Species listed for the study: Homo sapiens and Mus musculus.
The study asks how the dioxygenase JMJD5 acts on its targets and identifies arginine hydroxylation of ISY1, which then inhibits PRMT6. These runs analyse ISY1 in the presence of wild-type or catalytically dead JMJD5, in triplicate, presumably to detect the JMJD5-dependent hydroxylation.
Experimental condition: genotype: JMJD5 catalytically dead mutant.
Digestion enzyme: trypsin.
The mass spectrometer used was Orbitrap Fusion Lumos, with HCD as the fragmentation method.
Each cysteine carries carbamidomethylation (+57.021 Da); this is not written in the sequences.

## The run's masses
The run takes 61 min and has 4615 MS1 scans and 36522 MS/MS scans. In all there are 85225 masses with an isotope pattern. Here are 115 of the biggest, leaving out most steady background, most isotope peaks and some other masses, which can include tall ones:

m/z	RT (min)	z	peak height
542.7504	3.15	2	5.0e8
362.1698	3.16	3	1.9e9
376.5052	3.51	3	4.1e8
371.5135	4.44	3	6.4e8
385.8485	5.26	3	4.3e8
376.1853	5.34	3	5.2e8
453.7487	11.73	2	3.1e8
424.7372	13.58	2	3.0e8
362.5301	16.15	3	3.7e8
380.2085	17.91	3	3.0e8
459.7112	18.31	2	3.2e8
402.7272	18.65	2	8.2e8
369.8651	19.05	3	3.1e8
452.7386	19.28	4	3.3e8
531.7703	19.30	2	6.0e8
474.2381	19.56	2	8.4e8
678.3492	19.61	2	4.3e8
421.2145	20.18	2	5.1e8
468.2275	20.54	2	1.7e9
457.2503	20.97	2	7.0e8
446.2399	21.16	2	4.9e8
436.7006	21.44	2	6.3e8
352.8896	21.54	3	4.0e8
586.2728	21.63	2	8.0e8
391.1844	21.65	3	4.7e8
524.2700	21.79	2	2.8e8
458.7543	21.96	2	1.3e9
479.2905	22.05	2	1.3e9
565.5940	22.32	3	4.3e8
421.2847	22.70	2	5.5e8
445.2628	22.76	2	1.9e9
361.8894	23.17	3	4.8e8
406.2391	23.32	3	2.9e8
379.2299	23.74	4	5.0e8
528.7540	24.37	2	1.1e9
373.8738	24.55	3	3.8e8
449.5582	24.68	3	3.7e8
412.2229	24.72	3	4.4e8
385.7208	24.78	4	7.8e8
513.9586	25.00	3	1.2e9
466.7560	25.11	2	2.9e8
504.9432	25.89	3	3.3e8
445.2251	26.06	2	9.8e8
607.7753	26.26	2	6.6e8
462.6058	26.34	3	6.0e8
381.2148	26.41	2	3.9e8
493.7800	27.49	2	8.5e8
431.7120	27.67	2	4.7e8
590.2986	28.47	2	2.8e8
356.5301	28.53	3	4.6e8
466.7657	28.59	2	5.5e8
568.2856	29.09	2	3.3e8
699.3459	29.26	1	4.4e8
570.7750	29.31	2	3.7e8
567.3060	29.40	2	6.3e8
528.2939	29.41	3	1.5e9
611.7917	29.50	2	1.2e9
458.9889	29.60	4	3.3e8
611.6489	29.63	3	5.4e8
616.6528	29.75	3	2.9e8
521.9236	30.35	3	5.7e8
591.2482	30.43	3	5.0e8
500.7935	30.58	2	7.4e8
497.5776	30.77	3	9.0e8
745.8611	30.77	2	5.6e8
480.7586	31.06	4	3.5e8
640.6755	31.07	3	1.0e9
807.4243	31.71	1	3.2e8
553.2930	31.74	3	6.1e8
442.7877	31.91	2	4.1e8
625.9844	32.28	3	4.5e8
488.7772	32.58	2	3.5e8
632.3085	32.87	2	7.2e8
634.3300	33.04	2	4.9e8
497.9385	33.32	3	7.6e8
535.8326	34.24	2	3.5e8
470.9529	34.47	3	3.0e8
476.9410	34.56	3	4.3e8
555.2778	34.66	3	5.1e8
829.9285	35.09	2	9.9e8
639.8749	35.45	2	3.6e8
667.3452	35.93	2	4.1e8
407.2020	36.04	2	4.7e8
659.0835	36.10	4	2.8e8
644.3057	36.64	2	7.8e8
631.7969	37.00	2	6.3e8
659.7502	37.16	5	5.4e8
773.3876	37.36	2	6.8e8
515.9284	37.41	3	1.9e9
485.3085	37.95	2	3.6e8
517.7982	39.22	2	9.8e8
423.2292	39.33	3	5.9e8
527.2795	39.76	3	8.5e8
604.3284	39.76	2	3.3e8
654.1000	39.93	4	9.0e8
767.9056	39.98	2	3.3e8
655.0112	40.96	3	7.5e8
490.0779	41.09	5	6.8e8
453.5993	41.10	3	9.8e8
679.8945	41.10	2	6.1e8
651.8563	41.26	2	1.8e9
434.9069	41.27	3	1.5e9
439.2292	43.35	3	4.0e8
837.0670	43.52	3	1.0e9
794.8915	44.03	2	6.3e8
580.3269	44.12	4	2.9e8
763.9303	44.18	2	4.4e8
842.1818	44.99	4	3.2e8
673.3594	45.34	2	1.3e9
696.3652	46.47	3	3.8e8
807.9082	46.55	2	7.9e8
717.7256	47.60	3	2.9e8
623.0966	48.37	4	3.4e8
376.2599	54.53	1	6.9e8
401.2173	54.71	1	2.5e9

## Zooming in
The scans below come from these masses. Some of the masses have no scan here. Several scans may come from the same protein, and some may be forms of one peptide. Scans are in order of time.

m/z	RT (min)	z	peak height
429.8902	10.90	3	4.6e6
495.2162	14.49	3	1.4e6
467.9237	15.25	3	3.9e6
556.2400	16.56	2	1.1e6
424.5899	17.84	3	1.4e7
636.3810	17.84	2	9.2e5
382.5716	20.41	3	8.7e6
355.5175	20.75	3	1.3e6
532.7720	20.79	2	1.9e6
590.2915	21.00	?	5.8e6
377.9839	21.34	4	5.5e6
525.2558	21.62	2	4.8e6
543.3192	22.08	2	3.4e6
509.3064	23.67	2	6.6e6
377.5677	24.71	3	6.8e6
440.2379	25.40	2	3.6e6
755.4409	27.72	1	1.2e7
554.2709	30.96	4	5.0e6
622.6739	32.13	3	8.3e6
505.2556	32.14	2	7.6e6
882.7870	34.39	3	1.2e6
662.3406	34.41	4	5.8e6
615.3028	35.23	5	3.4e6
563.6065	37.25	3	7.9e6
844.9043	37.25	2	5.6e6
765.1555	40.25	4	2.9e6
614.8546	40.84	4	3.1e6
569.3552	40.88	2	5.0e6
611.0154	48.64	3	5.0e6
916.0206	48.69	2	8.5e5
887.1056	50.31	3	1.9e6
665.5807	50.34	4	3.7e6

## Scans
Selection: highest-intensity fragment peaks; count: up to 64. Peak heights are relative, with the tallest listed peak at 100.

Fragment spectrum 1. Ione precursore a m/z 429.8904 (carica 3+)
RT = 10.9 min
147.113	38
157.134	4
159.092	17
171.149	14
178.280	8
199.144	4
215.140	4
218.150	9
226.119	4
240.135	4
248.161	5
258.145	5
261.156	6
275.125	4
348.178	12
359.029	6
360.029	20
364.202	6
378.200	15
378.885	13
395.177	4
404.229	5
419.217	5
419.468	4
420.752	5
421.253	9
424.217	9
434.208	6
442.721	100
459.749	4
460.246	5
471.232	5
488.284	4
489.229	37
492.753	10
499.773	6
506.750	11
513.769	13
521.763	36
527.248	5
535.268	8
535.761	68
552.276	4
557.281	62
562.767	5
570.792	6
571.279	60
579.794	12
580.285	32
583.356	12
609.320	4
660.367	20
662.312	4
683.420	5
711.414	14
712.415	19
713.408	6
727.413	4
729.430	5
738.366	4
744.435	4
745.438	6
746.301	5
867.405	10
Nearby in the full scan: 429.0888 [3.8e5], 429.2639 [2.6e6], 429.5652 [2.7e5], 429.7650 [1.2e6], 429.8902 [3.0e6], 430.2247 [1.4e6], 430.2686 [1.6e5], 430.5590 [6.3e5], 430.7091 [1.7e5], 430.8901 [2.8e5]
Sequence: NRRAQEEWAK (prob. 99%)
Fragment annotation: y1 (147.11), Imm-W (159.09), y2 (218.15), b6^2 (378.20), y3 (404.23), parent-NH3^3 (424.22), b7-NH3^2 (434.21), b7^2 (442.72), b8-NH3^2 (527.25), b8^2 (535.76), b9-NH3^2 (562.77), b9^2 (571.28), b5-NH3 (609.32), y5 (662.31), b6-NH3 (738.37), b7-NH3 (867.41)

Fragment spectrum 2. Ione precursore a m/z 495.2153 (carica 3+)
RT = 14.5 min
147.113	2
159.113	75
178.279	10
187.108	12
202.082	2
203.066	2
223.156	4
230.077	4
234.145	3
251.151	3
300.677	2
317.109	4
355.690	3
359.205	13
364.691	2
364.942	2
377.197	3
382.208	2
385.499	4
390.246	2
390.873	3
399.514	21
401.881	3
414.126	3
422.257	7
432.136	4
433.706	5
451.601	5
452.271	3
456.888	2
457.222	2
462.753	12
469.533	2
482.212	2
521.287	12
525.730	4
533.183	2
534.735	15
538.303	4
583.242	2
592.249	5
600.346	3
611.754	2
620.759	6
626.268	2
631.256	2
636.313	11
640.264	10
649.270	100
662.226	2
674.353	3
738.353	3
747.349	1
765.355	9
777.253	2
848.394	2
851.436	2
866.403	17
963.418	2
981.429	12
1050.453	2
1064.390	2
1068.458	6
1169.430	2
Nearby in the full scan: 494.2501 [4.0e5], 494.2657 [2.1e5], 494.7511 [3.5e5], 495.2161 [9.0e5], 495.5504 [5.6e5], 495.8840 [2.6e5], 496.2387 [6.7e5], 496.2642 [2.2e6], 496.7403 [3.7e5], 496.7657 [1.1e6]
Sequence: SVGGDSDTEDMRSK (prob. 99%)
Fragment annotation: y1 (147.11), a2 (159.11), b2 (187.11), int DS (203.07), int GGD (230.08), y2 (234.15), int GGDS (317.11), y3 (390.25), y7^2 (433.71), y8-H2O^2 (482.21), y4 (521.29), y9-H2O^2 (525.73), y9^2 (534.74), y10-H2O^2 (583.24), y10^2 (592.25), y11-H2O^2 (611.75), y11^2 (620.76), y5 (636.31), y12-H2O^2 (640.26), y12^2 (649.27), y6-H2O (747.35), y6 (765.36), y7-H2O (848.39), y7 (866.40), y8-H2O (963.42), y8 (981.43), y9-H2O (1050.45), y9 (1068.46)

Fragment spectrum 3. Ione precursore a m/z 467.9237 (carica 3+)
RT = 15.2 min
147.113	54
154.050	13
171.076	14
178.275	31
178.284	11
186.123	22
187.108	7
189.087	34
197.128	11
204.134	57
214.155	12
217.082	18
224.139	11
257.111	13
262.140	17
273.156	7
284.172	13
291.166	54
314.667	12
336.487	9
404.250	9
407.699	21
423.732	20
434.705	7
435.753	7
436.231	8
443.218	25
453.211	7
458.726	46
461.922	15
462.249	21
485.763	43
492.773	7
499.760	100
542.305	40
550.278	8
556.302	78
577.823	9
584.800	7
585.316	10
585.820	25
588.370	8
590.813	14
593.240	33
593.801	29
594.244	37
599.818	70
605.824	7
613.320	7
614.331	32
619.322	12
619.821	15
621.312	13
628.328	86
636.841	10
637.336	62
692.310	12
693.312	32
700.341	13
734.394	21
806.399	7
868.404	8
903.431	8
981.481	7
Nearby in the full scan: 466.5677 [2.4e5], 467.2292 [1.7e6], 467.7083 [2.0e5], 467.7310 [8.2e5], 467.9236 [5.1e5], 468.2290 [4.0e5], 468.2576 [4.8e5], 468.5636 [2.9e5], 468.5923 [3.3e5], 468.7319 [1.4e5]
Sequence: RNNSRGEAIISGK (prob. 99%)
Fragment annotation: y1 (147.11), y2-H2O (186.12), y2-NH3 (187.11), y2 (204.13), y3-H2O (273.16), y3 (291.17), b5^2 (314.67), y4 (404.25), b7^2 (407.70), b8-NH3^2 (434.71), b8^2 (443.22), parent-H2O^3 (461.92), parent-NH3^3 (462.25), b9^2 (499.76), b10^2 (556.30), y6 (588.37), b11-H2O^2 (590.81), b11^2 (599.82), y12-H2O^2 (614.33), b12-H2O^2 (619.32), b12-NH3^2 (619.82), b5 (628.33), b8-NH3 (868.40), b9-NH3 (981.48)

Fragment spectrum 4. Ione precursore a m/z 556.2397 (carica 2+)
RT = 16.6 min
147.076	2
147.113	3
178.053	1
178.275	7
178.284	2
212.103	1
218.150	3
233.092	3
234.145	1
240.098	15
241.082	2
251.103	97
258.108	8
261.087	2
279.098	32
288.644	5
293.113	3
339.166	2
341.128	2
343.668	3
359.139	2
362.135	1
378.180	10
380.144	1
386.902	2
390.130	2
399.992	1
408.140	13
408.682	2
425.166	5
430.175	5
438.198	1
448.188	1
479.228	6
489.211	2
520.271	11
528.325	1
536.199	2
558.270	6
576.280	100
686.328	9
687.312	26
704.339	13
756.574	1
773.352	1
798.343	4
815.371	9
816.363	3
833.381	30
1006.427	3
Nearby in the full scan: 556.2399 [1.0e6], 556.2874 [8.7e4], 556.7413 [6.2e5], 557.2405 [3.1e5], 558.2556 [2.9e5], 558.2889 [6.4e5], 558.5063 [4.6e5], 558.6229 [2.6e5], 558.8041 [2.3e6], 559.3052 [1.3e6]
Sequence: DYEQPTCAK (prob. 99%)
Fragment annotation: y1 (147.11), y2 (218.15), int EQ-H2O (240.10), a2 (251.10), int EQ (258.11), b2-H2O (261.09), b2 (279.10), y5^2 (288.64), int YE (293.11), int PTC-H2O (341.13), y6-H2O^2 (343.67), int PTC (359.14), y3 (378.18), a3 (380.14), b3-H2O (390.13), b3 (408.14), y7-NH3^2 (408.68), int PTCA (430.18), y4 (479.23), b4 (536.20), y5-H2O (558.27), y5 (576.28), y6-H2O (686.33), y6-NH3 (687.31), y6 (704.34), y7-H2O (815.37), y7-NH3 (816.36), y7 (833.38)

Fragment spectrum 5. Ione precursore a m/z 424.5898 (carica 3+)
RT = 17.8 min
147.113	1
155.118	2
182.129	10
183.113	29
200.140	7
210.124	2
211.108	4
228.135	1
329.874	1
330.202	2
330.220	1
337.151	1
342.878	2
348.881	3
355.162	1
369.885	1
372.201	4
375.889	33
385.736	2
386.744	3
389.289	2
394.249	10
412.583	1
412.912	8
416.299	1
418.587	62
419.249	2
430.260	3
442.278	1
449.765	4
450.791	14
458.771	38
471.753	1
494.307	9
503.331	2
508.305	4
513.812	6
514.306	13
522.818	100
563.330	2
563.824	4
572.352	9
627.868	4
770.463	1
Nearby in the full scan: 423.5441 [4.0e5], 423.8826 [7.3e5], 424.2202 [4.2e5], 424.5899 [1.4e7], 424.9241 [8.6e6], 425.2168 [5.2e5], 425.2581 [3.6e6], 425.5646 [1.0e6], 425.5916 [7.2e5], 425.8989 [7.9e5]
Sequence: QVGSIQRSIRK (prob. 99%)
Fragment annotation: y1 (147.11), a2 (200.14), b2-H2O (210.12), b2-NH3 (211.11), b2 (228.14), y8^3 (329.87), y5^2 (330.22), y9^3 (348.88), b4-NH3 (355.16), int QRS (372.20), y6-NH3^2 (385.74), y6^2 (394.25), y3 (416.30), parent-H2O^3 (418.59), y7-NH3^2 (442.28), y7^2 (450.79), y8^2 (494.31), y4 (503.33), y9-H2O^2 (513.81), y9-NH3^2 (514.31), y9^2 (522.82), b10^2 (563.33), y10^2 (572.35), y6-NH3 (770.46)

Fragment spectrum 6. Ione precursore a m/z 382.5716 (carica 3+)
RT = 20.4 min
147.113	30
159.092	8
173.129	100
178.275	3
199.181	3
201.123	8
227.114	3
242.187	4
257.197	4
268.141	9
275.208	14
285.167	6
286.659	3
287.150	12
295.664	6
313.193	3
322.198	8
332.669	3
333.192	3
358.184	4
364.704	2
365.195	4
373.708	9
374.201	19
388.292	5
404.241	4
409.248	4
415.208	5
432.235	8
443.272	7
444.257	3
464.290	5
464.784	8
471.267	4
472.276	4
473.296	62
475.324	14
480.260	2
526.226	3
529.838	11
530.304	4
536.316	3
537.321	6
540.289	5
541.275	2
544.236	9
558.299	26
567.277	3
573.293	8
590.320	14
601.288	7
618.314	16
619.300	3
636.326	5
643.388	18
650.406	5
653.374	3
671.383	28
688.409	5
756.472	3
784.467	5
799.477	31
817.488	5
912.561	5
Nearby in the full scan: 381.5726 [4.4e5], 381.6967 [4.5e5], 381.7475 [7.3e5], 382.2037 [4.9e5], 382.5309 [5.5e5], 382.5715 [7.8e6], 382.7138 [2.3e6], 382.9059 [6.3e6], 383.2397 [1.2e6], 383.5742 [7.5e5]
Sequence: SLSRNISLKK (prob. 99%)
Fragment annotation: y1 (147.11), a2 (173.13), b2 (201.12), int LK (242.19), y2-H2O (257.20), y2 (275.21), int SRN (358.18), y3 (388.29), b4 (444.26), y8-H2O^2 (464.29), y8-NH3^2 (464.78), int LSRN (471.27), y8^2 (473.30), y4 (475.32), y9^2 (529.84), a5 (530.30), b5-H2O (540.29), b5-NH3 (541.28), b5 (558.30), a6 (643.39), b6-H2O (653.37), b6 (671.38)

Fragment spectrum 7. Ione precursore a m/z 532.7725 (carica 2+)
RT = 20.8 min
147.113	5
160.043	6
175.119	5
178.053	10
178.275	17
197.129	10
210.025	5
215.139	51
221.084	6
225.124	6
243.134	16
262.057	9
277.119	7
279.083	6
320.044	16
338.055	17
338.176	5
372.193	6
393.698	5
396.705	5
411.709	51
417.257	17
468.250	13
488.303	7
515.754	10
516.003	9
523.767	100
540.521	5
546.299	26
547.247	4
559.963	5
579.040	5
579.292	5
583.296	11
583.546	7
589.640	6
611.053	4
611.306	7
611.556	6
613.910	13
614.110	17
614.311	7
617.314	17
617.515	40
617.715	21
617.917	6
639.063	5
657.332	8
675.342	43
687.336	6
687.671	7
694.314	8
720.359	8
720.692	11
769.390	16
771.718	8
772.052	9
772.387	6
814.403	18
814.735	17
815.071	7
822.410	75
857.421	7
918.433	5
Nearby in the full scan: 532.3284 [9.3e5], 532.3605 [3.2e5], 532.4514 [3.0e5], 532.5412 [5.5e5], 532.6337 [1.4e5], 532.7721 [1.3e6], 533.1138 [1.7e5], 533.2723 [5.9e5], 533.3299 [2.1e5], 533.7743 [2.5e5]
Sequence: ELFEENRK (prob. 99%)
Fragment annotation: y1 (147.11), a2 (215.14), b2-H2O (225.12), b2 (243.13), int FE (277.12), y5^2 (338.18), b3-H2O (372.19), y6^2 (411.71), y3 (417.26), y7^2 (468.25), parent-H2O^2 (523.77), y4 (546.30), y5-H2O (657.33), y5 (675.34), y6 (822.41), b7 (918.43)

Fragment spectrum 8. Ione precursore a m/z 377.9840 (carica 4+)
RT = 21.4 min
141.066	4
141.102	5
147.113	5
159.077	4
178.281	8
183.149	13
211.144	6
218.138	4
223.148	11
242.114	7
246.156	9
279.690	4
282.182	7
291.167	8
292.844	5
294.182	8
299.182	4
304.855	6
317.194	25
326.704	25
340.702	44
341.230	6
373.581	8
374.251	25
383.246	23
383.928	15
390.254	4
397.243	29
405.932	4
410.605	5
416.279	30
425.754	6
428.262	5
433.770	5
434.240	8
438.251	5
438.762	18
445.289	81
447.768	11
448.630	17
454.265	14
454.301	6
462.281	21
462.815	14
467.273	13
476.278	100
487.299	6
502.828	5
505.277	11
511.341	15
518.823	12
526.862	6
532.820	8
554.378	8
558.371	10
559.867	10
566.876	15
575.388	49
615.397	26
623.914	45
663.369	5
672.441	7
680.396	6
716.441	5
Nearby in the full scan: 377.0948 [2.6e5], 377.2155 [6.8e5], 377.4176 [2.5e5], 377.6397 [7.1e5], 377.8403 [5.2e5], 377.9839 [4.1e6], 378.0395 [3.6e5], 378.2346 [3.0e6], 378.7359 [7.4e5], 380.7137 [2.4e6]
Sequence: RRPNGVITGLAARK (prob. 99%)
Fragment annotation: int TG-H2O (141.07), y1 (147.11), int TG (159.08), y4^2 (223.15), y5^2 (279.69), b5^2 (291.17), int AAR (299.18), b6^2 (340.70), y3 (374.25), b7^2 (397.24), y4-NH3 (428.26), b8-H2O^2 (438.76), y4 (445.29), b8^2 (447.77), b9-H2O^2 (467.27), b9^2 (476.28), b10^2 (532.82), y5 (558.37), y6 (615.40), b6-NH3 (663.37), b6 (680.40), y7 (716.44)

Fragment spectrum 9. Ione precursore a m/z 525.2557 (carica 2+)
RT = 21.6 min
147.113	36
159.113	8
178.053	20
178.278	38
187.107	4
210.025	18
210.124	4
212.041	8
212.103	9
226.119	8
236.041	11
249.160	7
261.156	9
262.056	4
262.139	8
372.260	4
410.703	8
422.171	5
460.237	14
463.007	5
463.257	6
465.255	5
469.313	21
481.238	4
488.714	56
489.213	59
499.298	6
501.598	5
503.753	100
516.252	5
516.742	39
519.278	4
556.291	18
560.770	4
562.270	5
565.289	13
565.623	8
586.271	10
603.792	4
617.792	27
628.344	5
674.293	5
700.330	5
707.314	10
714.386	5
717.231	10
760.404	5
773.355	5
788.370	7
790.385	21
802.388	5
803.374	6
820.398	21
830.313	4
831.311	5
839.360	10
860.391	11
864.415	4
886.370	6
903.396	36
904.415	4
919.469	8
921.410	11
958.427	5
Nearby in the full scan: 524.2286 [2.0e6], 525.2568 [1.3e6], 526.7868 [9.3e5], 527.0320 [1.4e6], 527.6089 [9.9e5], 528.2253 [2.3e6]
Sequence: (carb)-SVLRECDK (prob. 90%)
Fragment annotation: y1 (147.11), b2-H2O (212.10), y2 (262.14), y6^2 (410.70), y3 (422.17), y7^2 (460.24), b4 (499.30), parent-H2O^2 (516.25), parent-NH3^2 (516.74), b5 (628.34), y5 (707.31), b6 (788.37), y6-H2O (802.39), y6-NH3 (803.37), y6 (820.40), b7-NH3 (886.37), b7 (903.40), y7 (919.47)

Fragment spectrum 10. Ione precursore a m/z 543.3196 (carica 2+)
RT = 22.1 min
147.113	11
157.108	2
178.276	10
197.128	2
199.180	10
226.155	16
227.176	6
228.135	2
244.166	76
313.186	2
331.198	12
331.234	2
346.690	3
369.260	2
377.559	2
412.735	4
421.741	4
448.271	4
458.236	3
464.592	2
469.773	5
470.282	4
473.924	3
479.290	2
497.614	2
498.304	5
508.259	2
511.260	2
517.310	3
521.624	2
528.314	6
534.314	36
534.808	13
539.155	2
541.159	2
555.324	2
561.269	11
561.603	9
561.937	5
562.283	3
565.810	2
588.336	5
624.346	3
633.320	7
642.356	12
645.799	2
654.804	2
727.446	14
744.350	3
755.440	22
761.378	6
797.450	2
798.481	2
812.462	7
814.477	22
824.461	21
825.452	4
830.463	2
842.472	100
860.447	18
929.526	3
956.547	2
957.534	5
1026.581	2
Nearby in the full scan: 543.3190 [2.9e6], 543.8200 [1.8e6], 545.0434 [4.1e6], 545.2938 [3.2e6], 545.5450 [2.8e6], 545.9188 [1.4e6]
Sequence: RVIEGSLSPK (prob. 99%)
Fragment annotation: y1 (147.11), y2-H2O (226.16), y2 (244.17), y3-H2O (313.19), y3 (331.20), b3 (369.26), b8-H2O^2 (412.74), b8^2 (421.74), b4 (498.30), parent-H2O^2 (534.31), parent-NH3^2 (534.81), b5 (555.32), y6 (588.34), b6-H2O (624.35), b6 (642.36), a7 (727.45), b7 (755.44), a8 (814.48), b8-H2O (824.46), b8-NH3 (825.45), y8 (830.46), b8 (842.47), y9 (929.53)

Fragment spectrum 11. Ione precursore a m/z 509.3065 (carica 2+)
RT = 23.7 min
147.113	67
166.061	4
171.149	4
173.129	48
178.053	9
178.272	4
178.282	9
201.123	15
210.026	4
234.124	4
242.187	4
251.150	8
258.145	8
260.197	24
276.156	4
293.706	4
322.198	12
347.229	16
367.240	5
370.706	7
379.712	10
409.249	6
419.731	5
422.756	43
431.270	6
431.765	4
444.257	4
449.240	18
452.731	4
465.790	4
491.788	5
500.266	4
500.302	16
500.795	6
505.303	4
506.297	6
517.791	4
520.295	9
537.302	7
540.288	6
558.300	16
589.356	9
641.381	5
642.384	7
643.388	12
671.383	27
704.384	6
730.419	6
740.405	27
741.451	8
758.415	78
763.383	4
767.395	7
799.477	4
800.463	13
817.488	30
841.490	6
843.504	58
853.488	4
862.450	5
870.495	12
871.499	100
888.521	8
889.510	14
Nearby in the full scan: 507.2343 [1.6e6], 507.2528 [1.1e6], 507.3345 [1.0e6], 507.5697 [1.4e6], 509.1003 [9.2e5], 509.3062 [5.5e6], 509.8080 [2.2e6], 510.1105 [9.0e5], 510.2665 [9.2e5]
Against scan 6, the neutral mass is about 128.09 Da lighter. Recurring here: scan 6's b2, b4, b5, b6 and y1. Moved by the same mass, divided by the ion's charge: scan 6's y3 to 260.20 (y2 here), y4 to 347.23 (y3 here), y8^2 to 409.25 (y7^2 here), y9^2 to 465.79 (y8^2 here).
Sequence: SLSRNISLK (prob. 99%)
Fragment annotation: y1 (147.11), a2 (173.13), b2 (201.12), y2-H2O (242.19), y2 (260.20), y3 (347.23), b7-H2O^2 (370.71), b7^2 (379.71), y7^2 (409.25), b4 (444.26), y8^2 (465.79), parent-H2O^2 (500.30), parent-NH3^2 (500.80), b5-H2O (540.29), b5 (558.30), a6 (643.39), b6 (671.38), a7 (730.42), b7-H2O (740.41), b7 (758.42), y7-H2O (799.48), y7-NH3 (800.46), y7 (817.49), a8 (843.50), b8-H2O (853.49), b8 (871.50)

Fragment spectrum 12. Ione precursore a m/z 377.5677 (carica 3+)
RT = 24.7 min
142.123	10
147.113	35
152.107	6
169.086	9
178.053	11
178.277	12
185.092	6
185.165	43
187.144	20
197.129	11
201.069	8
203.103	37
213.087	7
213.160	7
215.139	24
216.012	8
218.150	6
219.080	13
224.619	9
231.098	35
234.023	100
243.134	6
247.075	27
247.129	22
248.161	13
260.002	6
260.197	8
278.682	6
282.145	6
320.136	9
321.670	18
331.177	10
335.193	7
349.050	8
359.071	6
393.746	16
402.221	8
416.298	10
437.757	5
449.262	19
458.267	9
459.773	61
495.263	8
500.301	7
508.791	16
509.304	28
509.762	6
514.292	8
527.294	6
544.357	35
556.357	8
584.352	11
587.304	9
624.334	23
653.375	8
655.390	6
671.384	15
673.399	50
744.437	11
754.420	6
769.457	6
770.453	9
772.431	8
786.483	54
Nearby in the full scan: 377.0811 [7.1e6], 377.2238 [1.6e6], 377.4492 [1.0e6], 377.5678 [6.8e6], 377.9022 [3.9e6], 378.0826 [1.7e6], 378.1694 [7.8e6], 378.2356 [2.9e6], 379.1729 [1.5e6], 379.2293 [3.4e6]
Sequence: LVTLRNVSTK (prob. 70%); else anything else (prob. 30%)
Fragment annotation: y1 (147.11), a2 (185.17), b2 (213.16), y2 (248.16), y3 (335.19), y8^2 (459.77), y9-H2O^2 (500.30), y9^2 (509.30)
Probably co-isolated: LTELEQRIK, 3+, precursor 377.22. Ions: b2 (215.14), y2 (260.20), y3 (416.30), y4 (544.36), y5 (673.40), y6 (786.48)

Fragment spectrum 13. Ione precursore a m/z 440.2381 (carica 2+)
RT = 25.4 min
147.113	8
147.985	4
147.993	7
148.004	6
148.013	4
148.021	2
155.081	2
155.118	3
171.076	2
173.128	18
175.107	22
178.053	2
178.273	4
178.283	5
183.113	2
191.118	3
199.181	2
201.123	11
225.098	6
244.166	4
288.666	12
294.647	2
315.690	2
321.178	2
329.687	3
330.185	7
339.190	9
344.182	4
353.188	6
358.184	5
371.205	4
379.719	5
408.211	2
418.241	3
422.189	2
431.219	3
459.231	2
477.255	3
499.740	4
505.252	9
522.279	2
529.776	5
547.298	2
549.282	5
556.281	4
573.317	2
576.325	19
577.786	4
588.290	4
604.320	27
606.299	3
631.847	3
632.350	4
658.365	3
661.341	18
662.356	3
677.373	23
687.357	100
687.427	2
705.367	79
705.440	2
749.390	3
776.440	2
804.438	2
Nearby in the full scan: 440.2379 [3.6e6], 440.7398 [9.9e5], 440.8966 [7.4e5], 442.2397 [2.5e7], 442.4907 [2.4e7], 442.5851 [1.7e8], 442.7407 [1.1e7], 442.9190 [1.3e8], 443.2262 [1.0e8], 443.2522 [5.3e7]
Sequence: GGSRFVTVG (prob. 95%)
Fragment annotation: int VT-CO (173.13), y2 (175.11), int VT-H2O (183.11), int VT (201.12), b7-H2O^2 (344.18), b7^2 (353.19), b4 (358.18), a5 (477.26), b5 (505.25), a6 (576.33), b6 (604.32), a7 (677.37), b7-H2O (687.36), b7 (705.37), a8 (776.44), b8 (804.44)

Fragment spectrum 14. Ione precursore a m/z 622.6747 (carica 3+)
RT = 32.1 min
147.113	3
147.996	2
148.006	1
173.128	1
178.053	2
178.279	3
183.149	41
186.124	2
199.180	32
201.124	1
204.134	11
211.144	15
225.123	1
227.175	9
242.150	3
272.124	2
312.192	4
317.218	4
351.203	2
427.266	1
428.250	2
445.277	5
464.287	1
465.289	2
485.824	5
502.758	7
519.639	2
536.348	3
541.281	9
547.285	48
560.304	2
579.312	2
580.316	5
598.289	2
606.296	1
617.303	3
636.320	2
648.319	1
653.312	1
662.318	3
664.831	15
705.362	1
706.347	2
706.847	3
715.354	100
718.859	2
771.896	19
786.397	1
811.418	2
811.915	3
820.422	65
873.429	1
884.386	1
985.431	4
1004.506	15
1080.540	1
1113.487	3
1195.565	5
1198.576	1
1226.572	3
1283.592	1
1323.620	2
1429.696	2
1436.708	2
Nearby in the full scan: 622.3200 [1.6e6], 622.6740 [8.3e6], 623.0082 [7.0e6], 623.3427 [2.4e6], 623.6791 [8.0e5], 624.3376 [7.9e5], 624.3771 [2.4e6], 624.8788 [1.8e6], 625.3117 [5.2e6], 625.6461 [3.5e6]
Sequence: LIPITGGNARSPEDQLGK (prob. 99%)
Fragment annotation: y1 (147.11), int IP-CO (183.15), y2-H2O (186.12), a2 (199.18), y2 (204.13), int IP (211.14), b2 (227.18), int QL (242.15), int PIT (312.19), y3 (317.22), y4-H2O (427.27), y4-NH3 (428.25), y4 (445.28), y16^3 (547.29), y5 (560.30), y12^2 (636.32), y13^2 (664.83), y14-H2O^2 (706.35), y14-NH3^2 (706.85), y14^2 (715.35), y15^2 (771.90), y7 (786.40), y16-H2O^2 (811.42), y16-NH3^2 (811.92), y16^2 (820.42), y8 (873.43), y14 (1429.70)

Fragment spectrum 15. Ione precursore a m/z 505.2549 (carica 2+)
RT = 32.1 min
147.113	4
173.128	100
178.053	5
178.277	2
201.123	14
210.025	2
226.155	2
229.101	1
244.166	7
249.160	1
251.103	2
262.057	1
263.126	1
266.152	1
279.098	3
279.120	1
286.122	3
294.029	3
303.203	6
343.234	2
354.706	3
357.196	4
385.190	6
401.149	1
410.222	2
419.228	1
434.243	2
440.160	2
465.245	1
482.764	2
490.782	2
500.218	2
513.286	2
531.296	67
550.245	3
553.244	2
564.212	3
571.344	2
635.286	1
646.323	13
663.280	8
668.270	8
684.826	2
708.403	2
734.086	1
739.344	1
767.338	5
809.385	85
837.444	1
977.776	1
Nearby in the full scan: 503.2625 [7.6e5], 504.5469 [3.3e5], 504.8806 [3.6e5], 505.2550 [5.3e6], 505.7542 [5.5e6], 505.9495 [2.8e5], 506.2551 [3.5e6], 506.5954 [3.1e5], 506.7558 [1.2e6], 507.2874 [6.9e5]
Sequence: SIYDPMGVK (prob. 99%)
Fragment annotation: y1 (147.11), a2 (173.13), b2 (201.12), int PM (229.10), int YD-CO (251.10), y5^2 (266.15), int YD (279.10), int PMG (286.12), y3 (303.20), int PMGV (385.19), int DPMG (401.15), y4 (434.24), y5 (531.30), y6 (646.32), y7 (809.39)

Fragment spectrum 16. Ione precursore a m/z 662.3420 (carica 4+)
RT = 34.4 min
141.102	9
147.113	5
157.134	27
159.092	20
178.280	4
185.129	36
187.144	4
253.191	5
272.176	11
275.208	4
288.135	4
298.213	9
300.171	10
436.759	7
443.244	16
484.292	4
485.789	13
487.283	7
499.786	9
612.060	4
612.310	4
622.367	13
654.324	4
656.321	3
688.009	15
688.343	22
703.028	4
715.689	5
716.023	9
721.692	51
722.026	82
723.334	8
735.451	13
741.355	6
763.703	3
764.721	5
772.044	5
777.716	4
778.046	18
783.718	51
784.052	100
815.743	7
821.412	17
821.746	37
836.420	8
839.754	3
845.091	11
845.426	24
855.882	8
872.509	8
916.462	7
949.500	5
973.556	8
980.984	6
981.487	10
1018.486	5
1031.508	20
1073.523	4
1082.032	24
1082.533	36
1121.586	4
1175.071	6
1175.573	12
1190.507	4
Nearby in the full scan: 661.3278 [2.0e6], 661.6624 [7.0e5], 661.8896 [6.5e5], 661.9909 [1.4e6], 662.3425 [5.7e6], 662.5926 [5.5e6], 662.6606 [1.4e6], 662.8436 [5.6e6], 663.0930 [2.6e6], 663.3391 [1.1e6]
Sequence: IAIWTTECENREAVTHIGRVYK (prob. 99%)
Fragment annotation: y1 (147.11), a2 (157.13), Imm-W (159.09), b2 (185.13), int IW-CO (272.18), int WT (288.14), b3 (298.21), int IW (300.17), y7^2 (436.76), b4 (484.29), y8^2 (487.28), y5 (622.37), y16^3 (654.32), y17^3 (688.01), y17^3 isotope (688.34), y18^3 (721.69), y18^3 isotope (722.03), y6 (735.45), y19^3 (783.72), y19^3 isotope (784.05), y20^3 (821.41), y20^3 isotope (821.75), y21^3 (845.09), y21^3 isotope (845.43), y7 (872.51), y15^2 (916.46), y8 (973.56), y16^2 (980.98), y16^2 isotope (981.49), y17^2 (1031.51), y18-NH3^2 (1073.52), y18^2 (1082.03), y18^2 isotope (1082.53), y19^2 (1175.07), y19^2 isotope (1175.57)
Probably co-isolated: TTTALISLSCEK, 2+, precursor 662.35. Ions: y6 (723.33), y7 (836.42), y8 (949.50), y10 (1121.59)

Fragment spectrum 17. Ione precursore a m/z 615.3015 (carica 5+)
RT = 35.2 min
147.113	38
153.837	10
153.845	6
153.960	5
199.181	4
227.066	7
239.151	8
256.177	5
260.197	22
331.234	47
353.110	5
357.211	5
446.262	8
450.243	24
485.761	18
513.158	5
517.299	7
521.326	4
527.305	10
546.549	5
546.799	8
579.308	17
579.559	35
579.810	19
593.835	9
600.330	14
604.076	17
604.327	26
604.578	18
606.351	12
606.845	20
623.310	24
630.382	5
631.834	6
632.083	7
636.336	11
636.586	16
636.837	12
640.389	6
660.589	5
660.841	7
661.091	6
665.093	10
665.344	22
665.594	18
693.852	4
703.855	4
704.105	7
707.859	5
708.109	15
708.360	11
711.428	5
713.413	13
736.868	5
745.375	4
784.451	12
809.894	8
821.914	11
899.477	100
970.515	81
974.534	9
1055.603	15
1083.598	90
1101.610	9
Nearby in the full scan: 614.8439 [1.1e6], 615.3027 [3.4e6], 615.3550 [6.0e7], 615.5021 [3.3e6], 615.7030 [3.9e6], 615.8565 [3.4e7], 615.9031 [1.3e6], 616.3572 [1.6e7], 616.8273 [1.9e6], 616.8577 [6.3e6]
Sequence: EDGNDEVMTPSRPRTTEDLFAAIHRSK (prob. 60%); else anything else (prob. 40%)
Fragment annotation: y1 (147.11), b2-H2O (227.07), b5-H2O (513.16), y4 (527.31), y5 (640.39), y6 (711.43)

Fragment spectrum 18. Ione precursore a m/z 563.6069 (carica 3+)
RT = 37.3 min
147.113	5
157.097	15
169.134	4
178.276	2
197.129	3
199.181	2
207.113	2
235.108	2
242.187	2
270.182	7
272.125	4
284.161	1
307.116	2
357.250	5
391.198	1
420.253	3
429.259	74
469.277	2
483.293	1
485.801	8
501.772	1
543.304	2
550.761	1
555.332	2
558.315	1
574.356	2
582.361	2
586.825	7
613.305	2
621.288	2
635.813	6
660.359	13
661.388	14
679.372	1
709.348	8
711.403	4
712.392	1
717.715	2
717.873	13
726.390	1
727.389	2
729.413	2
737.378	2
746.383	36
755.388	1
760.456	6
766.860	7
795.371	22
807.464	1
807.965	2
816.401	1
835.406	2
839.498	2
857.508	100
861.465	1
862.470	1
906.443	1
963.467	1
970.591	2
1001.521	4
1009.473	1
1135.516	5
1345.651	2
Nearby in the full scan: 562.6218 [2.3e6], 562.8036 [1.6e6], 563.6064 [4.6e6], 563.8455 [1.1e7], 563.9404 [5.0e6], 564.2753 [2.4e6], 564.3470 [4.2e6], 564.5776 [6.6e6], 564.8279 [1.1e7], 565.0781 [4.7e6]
Sequence: VGDFGLAREYGS(ph)PLK (prob. 95%)
Fragment annotation: y1 (147.11), b2 (157.10), y2-H2O (242.19), b3 (272.13), y3 (357.25), y5-H3PO4 (483.29), y9-H3PO4^2 (501.77), y9^2 (550.76), y10-H3PO4^2 (558.32), y11-H3PO4^2 (586.83), y11^2 (635.81), y12-H3PO4^2 (660.36), y12^2 (709.35), y13-H3PO4^2 (717.87), y14-H3PO4^2 (746.38), y13^2 (766.86), y14^2 (795.37)

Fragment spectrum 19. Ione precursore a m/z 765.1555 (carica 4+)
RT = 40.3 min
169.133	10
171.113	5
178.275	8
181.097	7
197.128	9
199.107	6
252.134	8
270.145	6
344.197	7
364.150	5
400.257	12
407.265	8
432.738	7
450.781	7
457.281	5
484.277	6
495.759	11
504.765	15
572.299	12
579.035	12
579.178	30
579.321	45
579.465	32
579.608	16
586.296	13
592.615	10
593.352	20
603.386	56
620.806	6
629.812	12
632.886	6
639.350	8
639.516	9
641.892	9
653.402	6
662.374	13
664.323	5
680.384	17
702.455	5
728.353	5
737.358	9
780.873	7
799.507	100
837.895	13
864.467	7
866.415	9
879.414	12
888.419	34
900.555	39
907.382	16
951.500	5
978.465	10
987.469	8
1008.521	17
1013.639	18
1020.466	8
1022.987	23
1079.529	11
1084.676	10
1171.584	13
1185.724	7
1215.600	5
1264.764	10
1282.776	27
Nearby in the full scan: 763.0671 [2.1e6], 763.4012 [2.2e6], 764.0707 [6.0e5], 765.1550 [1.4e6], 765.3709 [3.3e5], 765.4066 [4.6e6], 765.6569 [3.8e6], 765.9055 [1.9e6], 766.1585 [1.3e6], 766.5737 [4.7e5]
Sequence: SHRVISPSSGYSSQSNTPTALTPVPVFLK (prob. 99%)
Fragment annotation: int PV-CO (169.13), int TP-CO (171.11), int TP-H2O (181.10), int PV (197.13), int TP (199.11), int PTA-H2O (252.13), int PTA (270.15), int PVF (344.20), y7^2 (400.26), y3 (407.27), b8^2 (432.74), y8^2 (450.78), int PVFL (457.28), int PTALT (484.28), b10-H2O^2 (495.76), b10^2 (504.77), b11^2 (586.30), b17^3 (592.62), b5 (593.35), y5 (603.39), b12-H2O^2 (620.81), b12^2 (629.81), y12-H2O^2 (632.89), y12^2 (641.89), int PVPVFL (653.40), b6-H2O (662.37), b13-H2O^2 (664.32), b6 (680.38), y6 (702.46), b14-H2O^2 (728.35), b14^2 (737.36), b15^2 (780.87), y7 (799.51), b16^2 (837.90), b8 (864.47), b17-H2O^2 (879.41), b17^2 (888.42), y8 (900.56), b9 (951.50), b19-H2O^2 (978.47), b19^2 (987.47), b10 (1008.52), y9 (1013.64), b20^2 (1022.99), b21^2 (1079.53), y10 (1084.68), b11 (1171.58), y11 (1185.72), y12-H2O (1264.76), y12 (1282.78)

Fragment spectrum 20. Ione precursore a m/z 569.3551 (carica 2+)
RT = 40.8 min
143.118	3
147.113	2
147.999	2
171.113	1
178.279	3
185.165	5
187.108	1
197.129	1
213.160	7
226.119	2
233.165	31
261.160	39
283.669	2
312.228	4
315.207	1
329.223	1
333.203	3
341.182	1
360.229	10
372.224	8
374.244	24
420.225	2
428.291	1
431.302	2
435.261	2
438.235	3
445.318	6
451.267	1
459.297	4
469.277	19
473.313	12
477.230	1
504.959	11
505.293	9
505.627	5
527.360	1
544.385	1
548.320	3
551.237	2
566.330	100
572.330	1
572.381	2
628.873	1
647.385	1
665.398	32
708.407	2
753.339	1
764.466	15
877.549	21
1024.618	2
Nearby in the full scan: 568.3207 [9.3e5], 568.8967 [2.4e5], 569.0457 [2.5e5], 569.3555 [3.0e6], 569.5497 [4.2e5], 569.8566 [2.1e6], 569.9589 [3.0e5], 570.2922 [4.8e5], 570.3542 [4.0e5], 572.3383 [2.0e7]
Sequence: LFLVVPPPQK (prob. 99%)
Fragment annotation: y1 (147.11), int LV-CO (185.17), int VP (197.13), int LV (213.16), int PQ (226.12), a2 (233.17), b2 (261.16), y5^2 (283.67), int LVV (312.23), y6^2 (333.20), int FLV (360.23), y3 (372.22), b3 (374.24), int PPPQ (420.23), a4 (445.32), y4-H2O (451.27), int FLVV (459.30), y4 (469.28), b4 (473.31), a5 (544.39), y5 (566.33), b5 (572.38), y6 (665.40), y7 (764.47), y8 (877.55), y9 (1024.62)

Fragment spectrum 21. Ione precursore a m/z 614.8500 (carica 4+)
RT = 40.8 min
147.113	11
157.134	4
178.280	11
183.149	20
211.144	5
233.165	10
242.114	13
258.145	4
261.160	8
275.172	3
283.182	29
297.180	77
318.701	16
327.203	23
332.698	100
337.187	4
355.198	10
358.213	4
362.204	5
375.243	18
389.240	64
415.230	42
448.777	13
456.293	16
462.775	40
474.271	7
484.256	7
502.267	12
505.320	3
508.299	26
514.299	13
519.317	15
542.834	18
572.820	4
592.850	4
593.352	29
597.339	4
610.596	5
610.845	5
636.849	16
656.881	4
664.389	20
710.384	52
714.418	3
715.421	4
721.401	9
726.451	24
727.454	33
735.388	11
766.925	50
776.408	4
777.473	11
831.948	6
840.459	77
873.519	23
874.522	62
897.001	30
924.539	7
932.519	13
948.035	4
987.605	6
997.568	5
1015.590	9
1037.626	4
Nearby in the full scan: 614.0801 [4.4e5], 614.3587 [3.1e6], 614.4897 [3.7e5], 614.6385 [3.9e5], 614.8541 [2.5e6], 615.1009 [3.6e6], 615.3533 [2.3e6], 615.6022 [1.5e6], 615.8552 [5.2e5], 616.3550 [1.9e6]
Sequence: SRVLHALFLFQEPRSIVTSQK (prob. 99%)
Fragment annotation: y1 (147.11), int LF-CO (233.17), y2-NH3 (258.15), int LF (261.16), y2 (275.17), b5^2 (297.18), b6^2 (332.70), y3 (362.20), b7^2 (389.24), b4 (456.29), b8^2 (462.78), y9^2 (508.30), b9^2 (519.32), y10^2 (572.82), b10^2 (592.85), b5 (593.35), parent-NH3^4 (610.60), parent-NH3^4 isotope (610.85), y11^2 (636.85), b11^2 (656.88), b6 (664.39), y12^2 (710.38), b12^2 (721.40), y13^2 (766.93), b7 (777.47), y14-NH3^2 (831.95), y14^2 (840.46), y15^2 (897.00), b8 (924.54), y16^2 (932.52), b16^2 (948.04), b17^2 (997.57), y9 (1015.59), b9 (1037.63)

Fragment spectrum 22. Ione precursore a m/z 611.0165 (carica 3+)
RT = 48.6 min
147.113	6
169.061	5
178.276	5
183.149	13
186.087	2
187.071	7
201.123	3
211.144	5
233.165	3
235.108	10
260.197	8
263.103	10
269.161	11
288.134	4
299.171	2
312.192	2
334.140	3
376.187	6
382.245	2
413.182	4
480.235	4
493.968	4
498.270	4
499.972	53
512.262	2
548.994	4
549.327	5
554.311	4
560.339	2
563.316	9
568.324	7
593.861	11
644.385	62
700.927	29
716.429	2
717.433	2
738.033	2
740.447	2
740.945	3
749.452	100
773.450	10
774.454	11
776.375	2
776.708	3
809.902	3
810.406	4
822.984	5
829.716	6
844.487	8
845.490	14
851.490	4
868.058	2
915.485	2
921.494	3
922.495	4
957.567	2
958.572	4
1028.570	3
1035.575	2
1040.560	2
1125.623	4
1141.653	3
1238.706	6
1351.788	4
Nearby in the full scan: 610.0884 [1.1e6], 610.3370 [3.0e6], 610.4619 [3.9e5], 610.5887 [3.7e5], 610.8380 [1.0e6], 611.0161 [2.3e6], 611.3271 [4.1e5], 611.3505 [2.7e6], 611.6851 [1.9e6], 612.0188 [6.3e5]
Sequence: EGFPITSLREINTILK (prob. 99%)
Fragment annotation: y1 (147.11), b2-H2O (169.06), int PI-CO (183.15), b2 (187.07), int SL (201.12), int PI (211.14), y2 (260.20), int PIT (312.19), b3 (334.14), b4-H2O (413.18), y13^3 (499.97), y14^3 (548.99), y14^3 isotope (549.33), y10^2 (593.86), y11^2 (644.39), y12^2 (700.93), y13-H2O^2 (740.45), y13-NH3^2 (740.95), y13^2 (749.45), y14^2 (822.98), y15^2 (851.49)
Probably co-isolated: DFLAGGVAAAISK, 2+, precursor 610.34. Ions: b2 (263.10), b3 (376.19), y6 (560.34), y8 (716.43), y9 (773.45), y10 (844.49), y11 (957.57)

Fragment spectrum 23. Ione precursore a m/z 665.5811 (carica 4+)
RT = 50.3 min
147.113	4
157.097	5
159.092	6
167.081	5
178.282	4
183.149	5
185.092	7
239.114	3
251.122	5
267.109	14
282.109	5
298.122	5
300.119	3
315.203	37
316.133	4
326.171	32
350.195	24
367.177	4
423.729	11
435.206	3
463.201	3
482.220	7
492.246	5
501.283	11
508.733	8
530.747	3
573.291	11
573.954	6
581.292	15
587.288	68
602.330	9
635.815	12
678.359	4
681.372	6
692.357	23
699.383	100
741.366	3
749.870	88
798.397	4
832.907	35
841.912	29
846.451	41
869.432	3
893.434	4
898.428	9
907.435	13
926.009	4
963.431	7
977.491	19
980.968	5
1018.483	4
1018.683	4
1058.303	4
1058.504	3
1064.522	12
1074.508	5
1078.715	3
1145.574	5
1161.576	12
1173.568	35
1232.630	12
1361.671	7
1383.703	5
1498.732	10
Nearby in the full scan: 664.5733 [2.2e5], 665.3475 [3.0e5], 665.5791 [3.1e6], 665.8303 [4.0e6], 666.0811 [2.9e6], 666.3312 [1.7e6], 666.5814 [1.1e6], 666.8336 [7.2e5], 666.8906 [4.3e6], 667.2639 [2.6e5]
Sequence: HEYFRETPLPIDPSMFPTWPAK (prob. 99%)
Fragment annotation: y1 (147.11), int PS-CO (157.10), Imm-W (159.09), int PS-H2O (167.08), int PS (185.09), a2 (239.11), b2 (267.11), int DPS-H2O (282.11), int PSM-H2O (298.12), int DPS (300.12), y3 (315.20), int PSM (316.13), int PID (326.17), y6^2 (350.20), b5^2 (367.18), y7^2 (423.73), int PSMF (463.20), b7^2 (482.22), y4 (501.28), b8^2 (530.75), y10^2 (581.29), b9^2 (587.29), y5 (602.33), b10^2 (635.82), y6-H2O (681.37), b11^2 (692.36), y6 (699.38), b12^2 (749.87), b13^2 (798.40), b14-H2O^2 (832.91), b14^2 (841.91), y7 (846.45), b15-H2O^2 (898.43), b15^2 (907.44), b7 (963.43), y8 (977.49), b16^2 (980.97), y9 (1064.52), a9 (1145.57), y10 (1161.58), b9 (1173.57), b11 (1383.70), b12 (1498.73)

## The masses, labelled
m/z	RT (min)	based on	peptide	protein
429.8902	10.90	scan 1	NRRAQEEWAK	NHSL1
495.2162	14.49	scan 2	SVGGDSDTEDMRSK	TASOR
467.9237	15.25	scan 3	RNNSRGEAIISGK	TASOR
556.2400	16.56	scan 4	DYEQPTCAK	TASOR
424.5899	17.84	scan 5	QVGSIQRSIRK	NHSL1
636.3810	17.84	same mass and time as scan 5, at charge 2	QVGSIQRSIRK	NHSL1
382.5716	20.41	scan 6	SLSRNISLKK	NHSL1
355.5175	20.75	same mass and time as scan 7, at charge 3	ELFEENRK	TASOR
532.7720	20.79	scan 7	ELFEENRK	TASOR
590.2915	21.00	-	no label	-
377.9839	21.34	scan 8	RRPNGVITGLAARK	FYTTD1
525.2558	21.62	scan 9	(carb)-SVLRECDK	NHSL1
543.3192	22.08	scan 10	RVIEGSLSPK	SUGP2
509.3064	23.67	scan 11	SLSRNISLK	NHSL1
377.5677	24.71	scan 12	LVTLRNVSTK (uncertain)	SUGP2, if the peptide is right
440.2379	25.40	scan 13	GGSRFVTVG	FYTTD1
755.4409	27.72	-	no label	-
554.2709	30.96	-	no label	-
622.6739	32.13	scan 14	LIPITGGNARSPEDQLGK	TASOR
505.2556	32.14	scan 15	SIYDPMGVK	TASOR
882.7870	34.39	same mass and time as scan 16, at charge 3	IAIWTTECENREAVTHIGRVYK	EIF4E
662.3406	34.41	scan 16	IAIWTTECENREAVTHIGRVYK	EIF4E
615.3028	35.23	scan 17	EDGNDEVMTPSRPRTTEDLFAAIHRSK (uncertain)	NHSL1, if the peptide is right
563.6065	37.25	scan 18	VGDFGLAREYGS(ph)PLK	CDK11B (or a close relative)
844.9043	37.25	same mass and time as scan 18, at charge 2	VGDFGLAREYGS(ph)PLK	CDK11B (or a close relative)
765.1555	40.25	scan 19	SHRVISPSSGYSSQSNTPTALTPVPVFLK	NHSL1
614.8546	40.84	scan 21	SRVLHALFLFQEPRSIVTSQK	TASOR
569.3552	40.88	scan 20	LFLVVPPPQK	NHSL1
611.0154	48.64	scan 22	EGFPITSLREINTILK	CDK11B (or a close relative)
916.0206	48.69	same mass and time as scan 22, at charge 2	EGFPITSLREINTILK	CDK11B (or a close relative)
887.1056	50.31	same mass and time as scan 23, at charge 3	HEYFRETPLPIDPSMFPTWPAK	CDK11B (or a close relative)
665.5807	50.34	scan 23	HEYFRETPLPIDPSMFPTWPAK	CDK11B (or a close relative)

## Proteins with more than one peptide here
- Scans 1, 5, 6, 9, 11, 19 and 20: 7 peptides of NHS-like protein 1 (NHSL1, Q5SYE7). These scans cover residues 115-122, 662-671, 846-874, 1205-1214, 1405-1415 and 1476-1485 of its 1610 residues. Scan 17 may belong here too.
- Scans 2, 3, 4, 7, 14, 15 and 21: 7 peptides of Protein TASOR (TASOR, Q9UK61). These scans cover residues 250-258, 487-507, 621-628, 655-667, 694-707, 824-832 and 917-934 of its 1670 residues.
- Scans 8 and 13: 2 peptides of UAP56-interacting factor (FYTTD1, Q96QD9). These scans cover residues 96-109 and 310-318 of its 318 residues.
- Scans 18, 22 and 23: 3 peptides of Cyclin-dependent kinase 11B (CDK11B, P21127). These scans cover residues 476-491, 578-592 and 720-741 of its 795 residues. Each could also come from a close relative.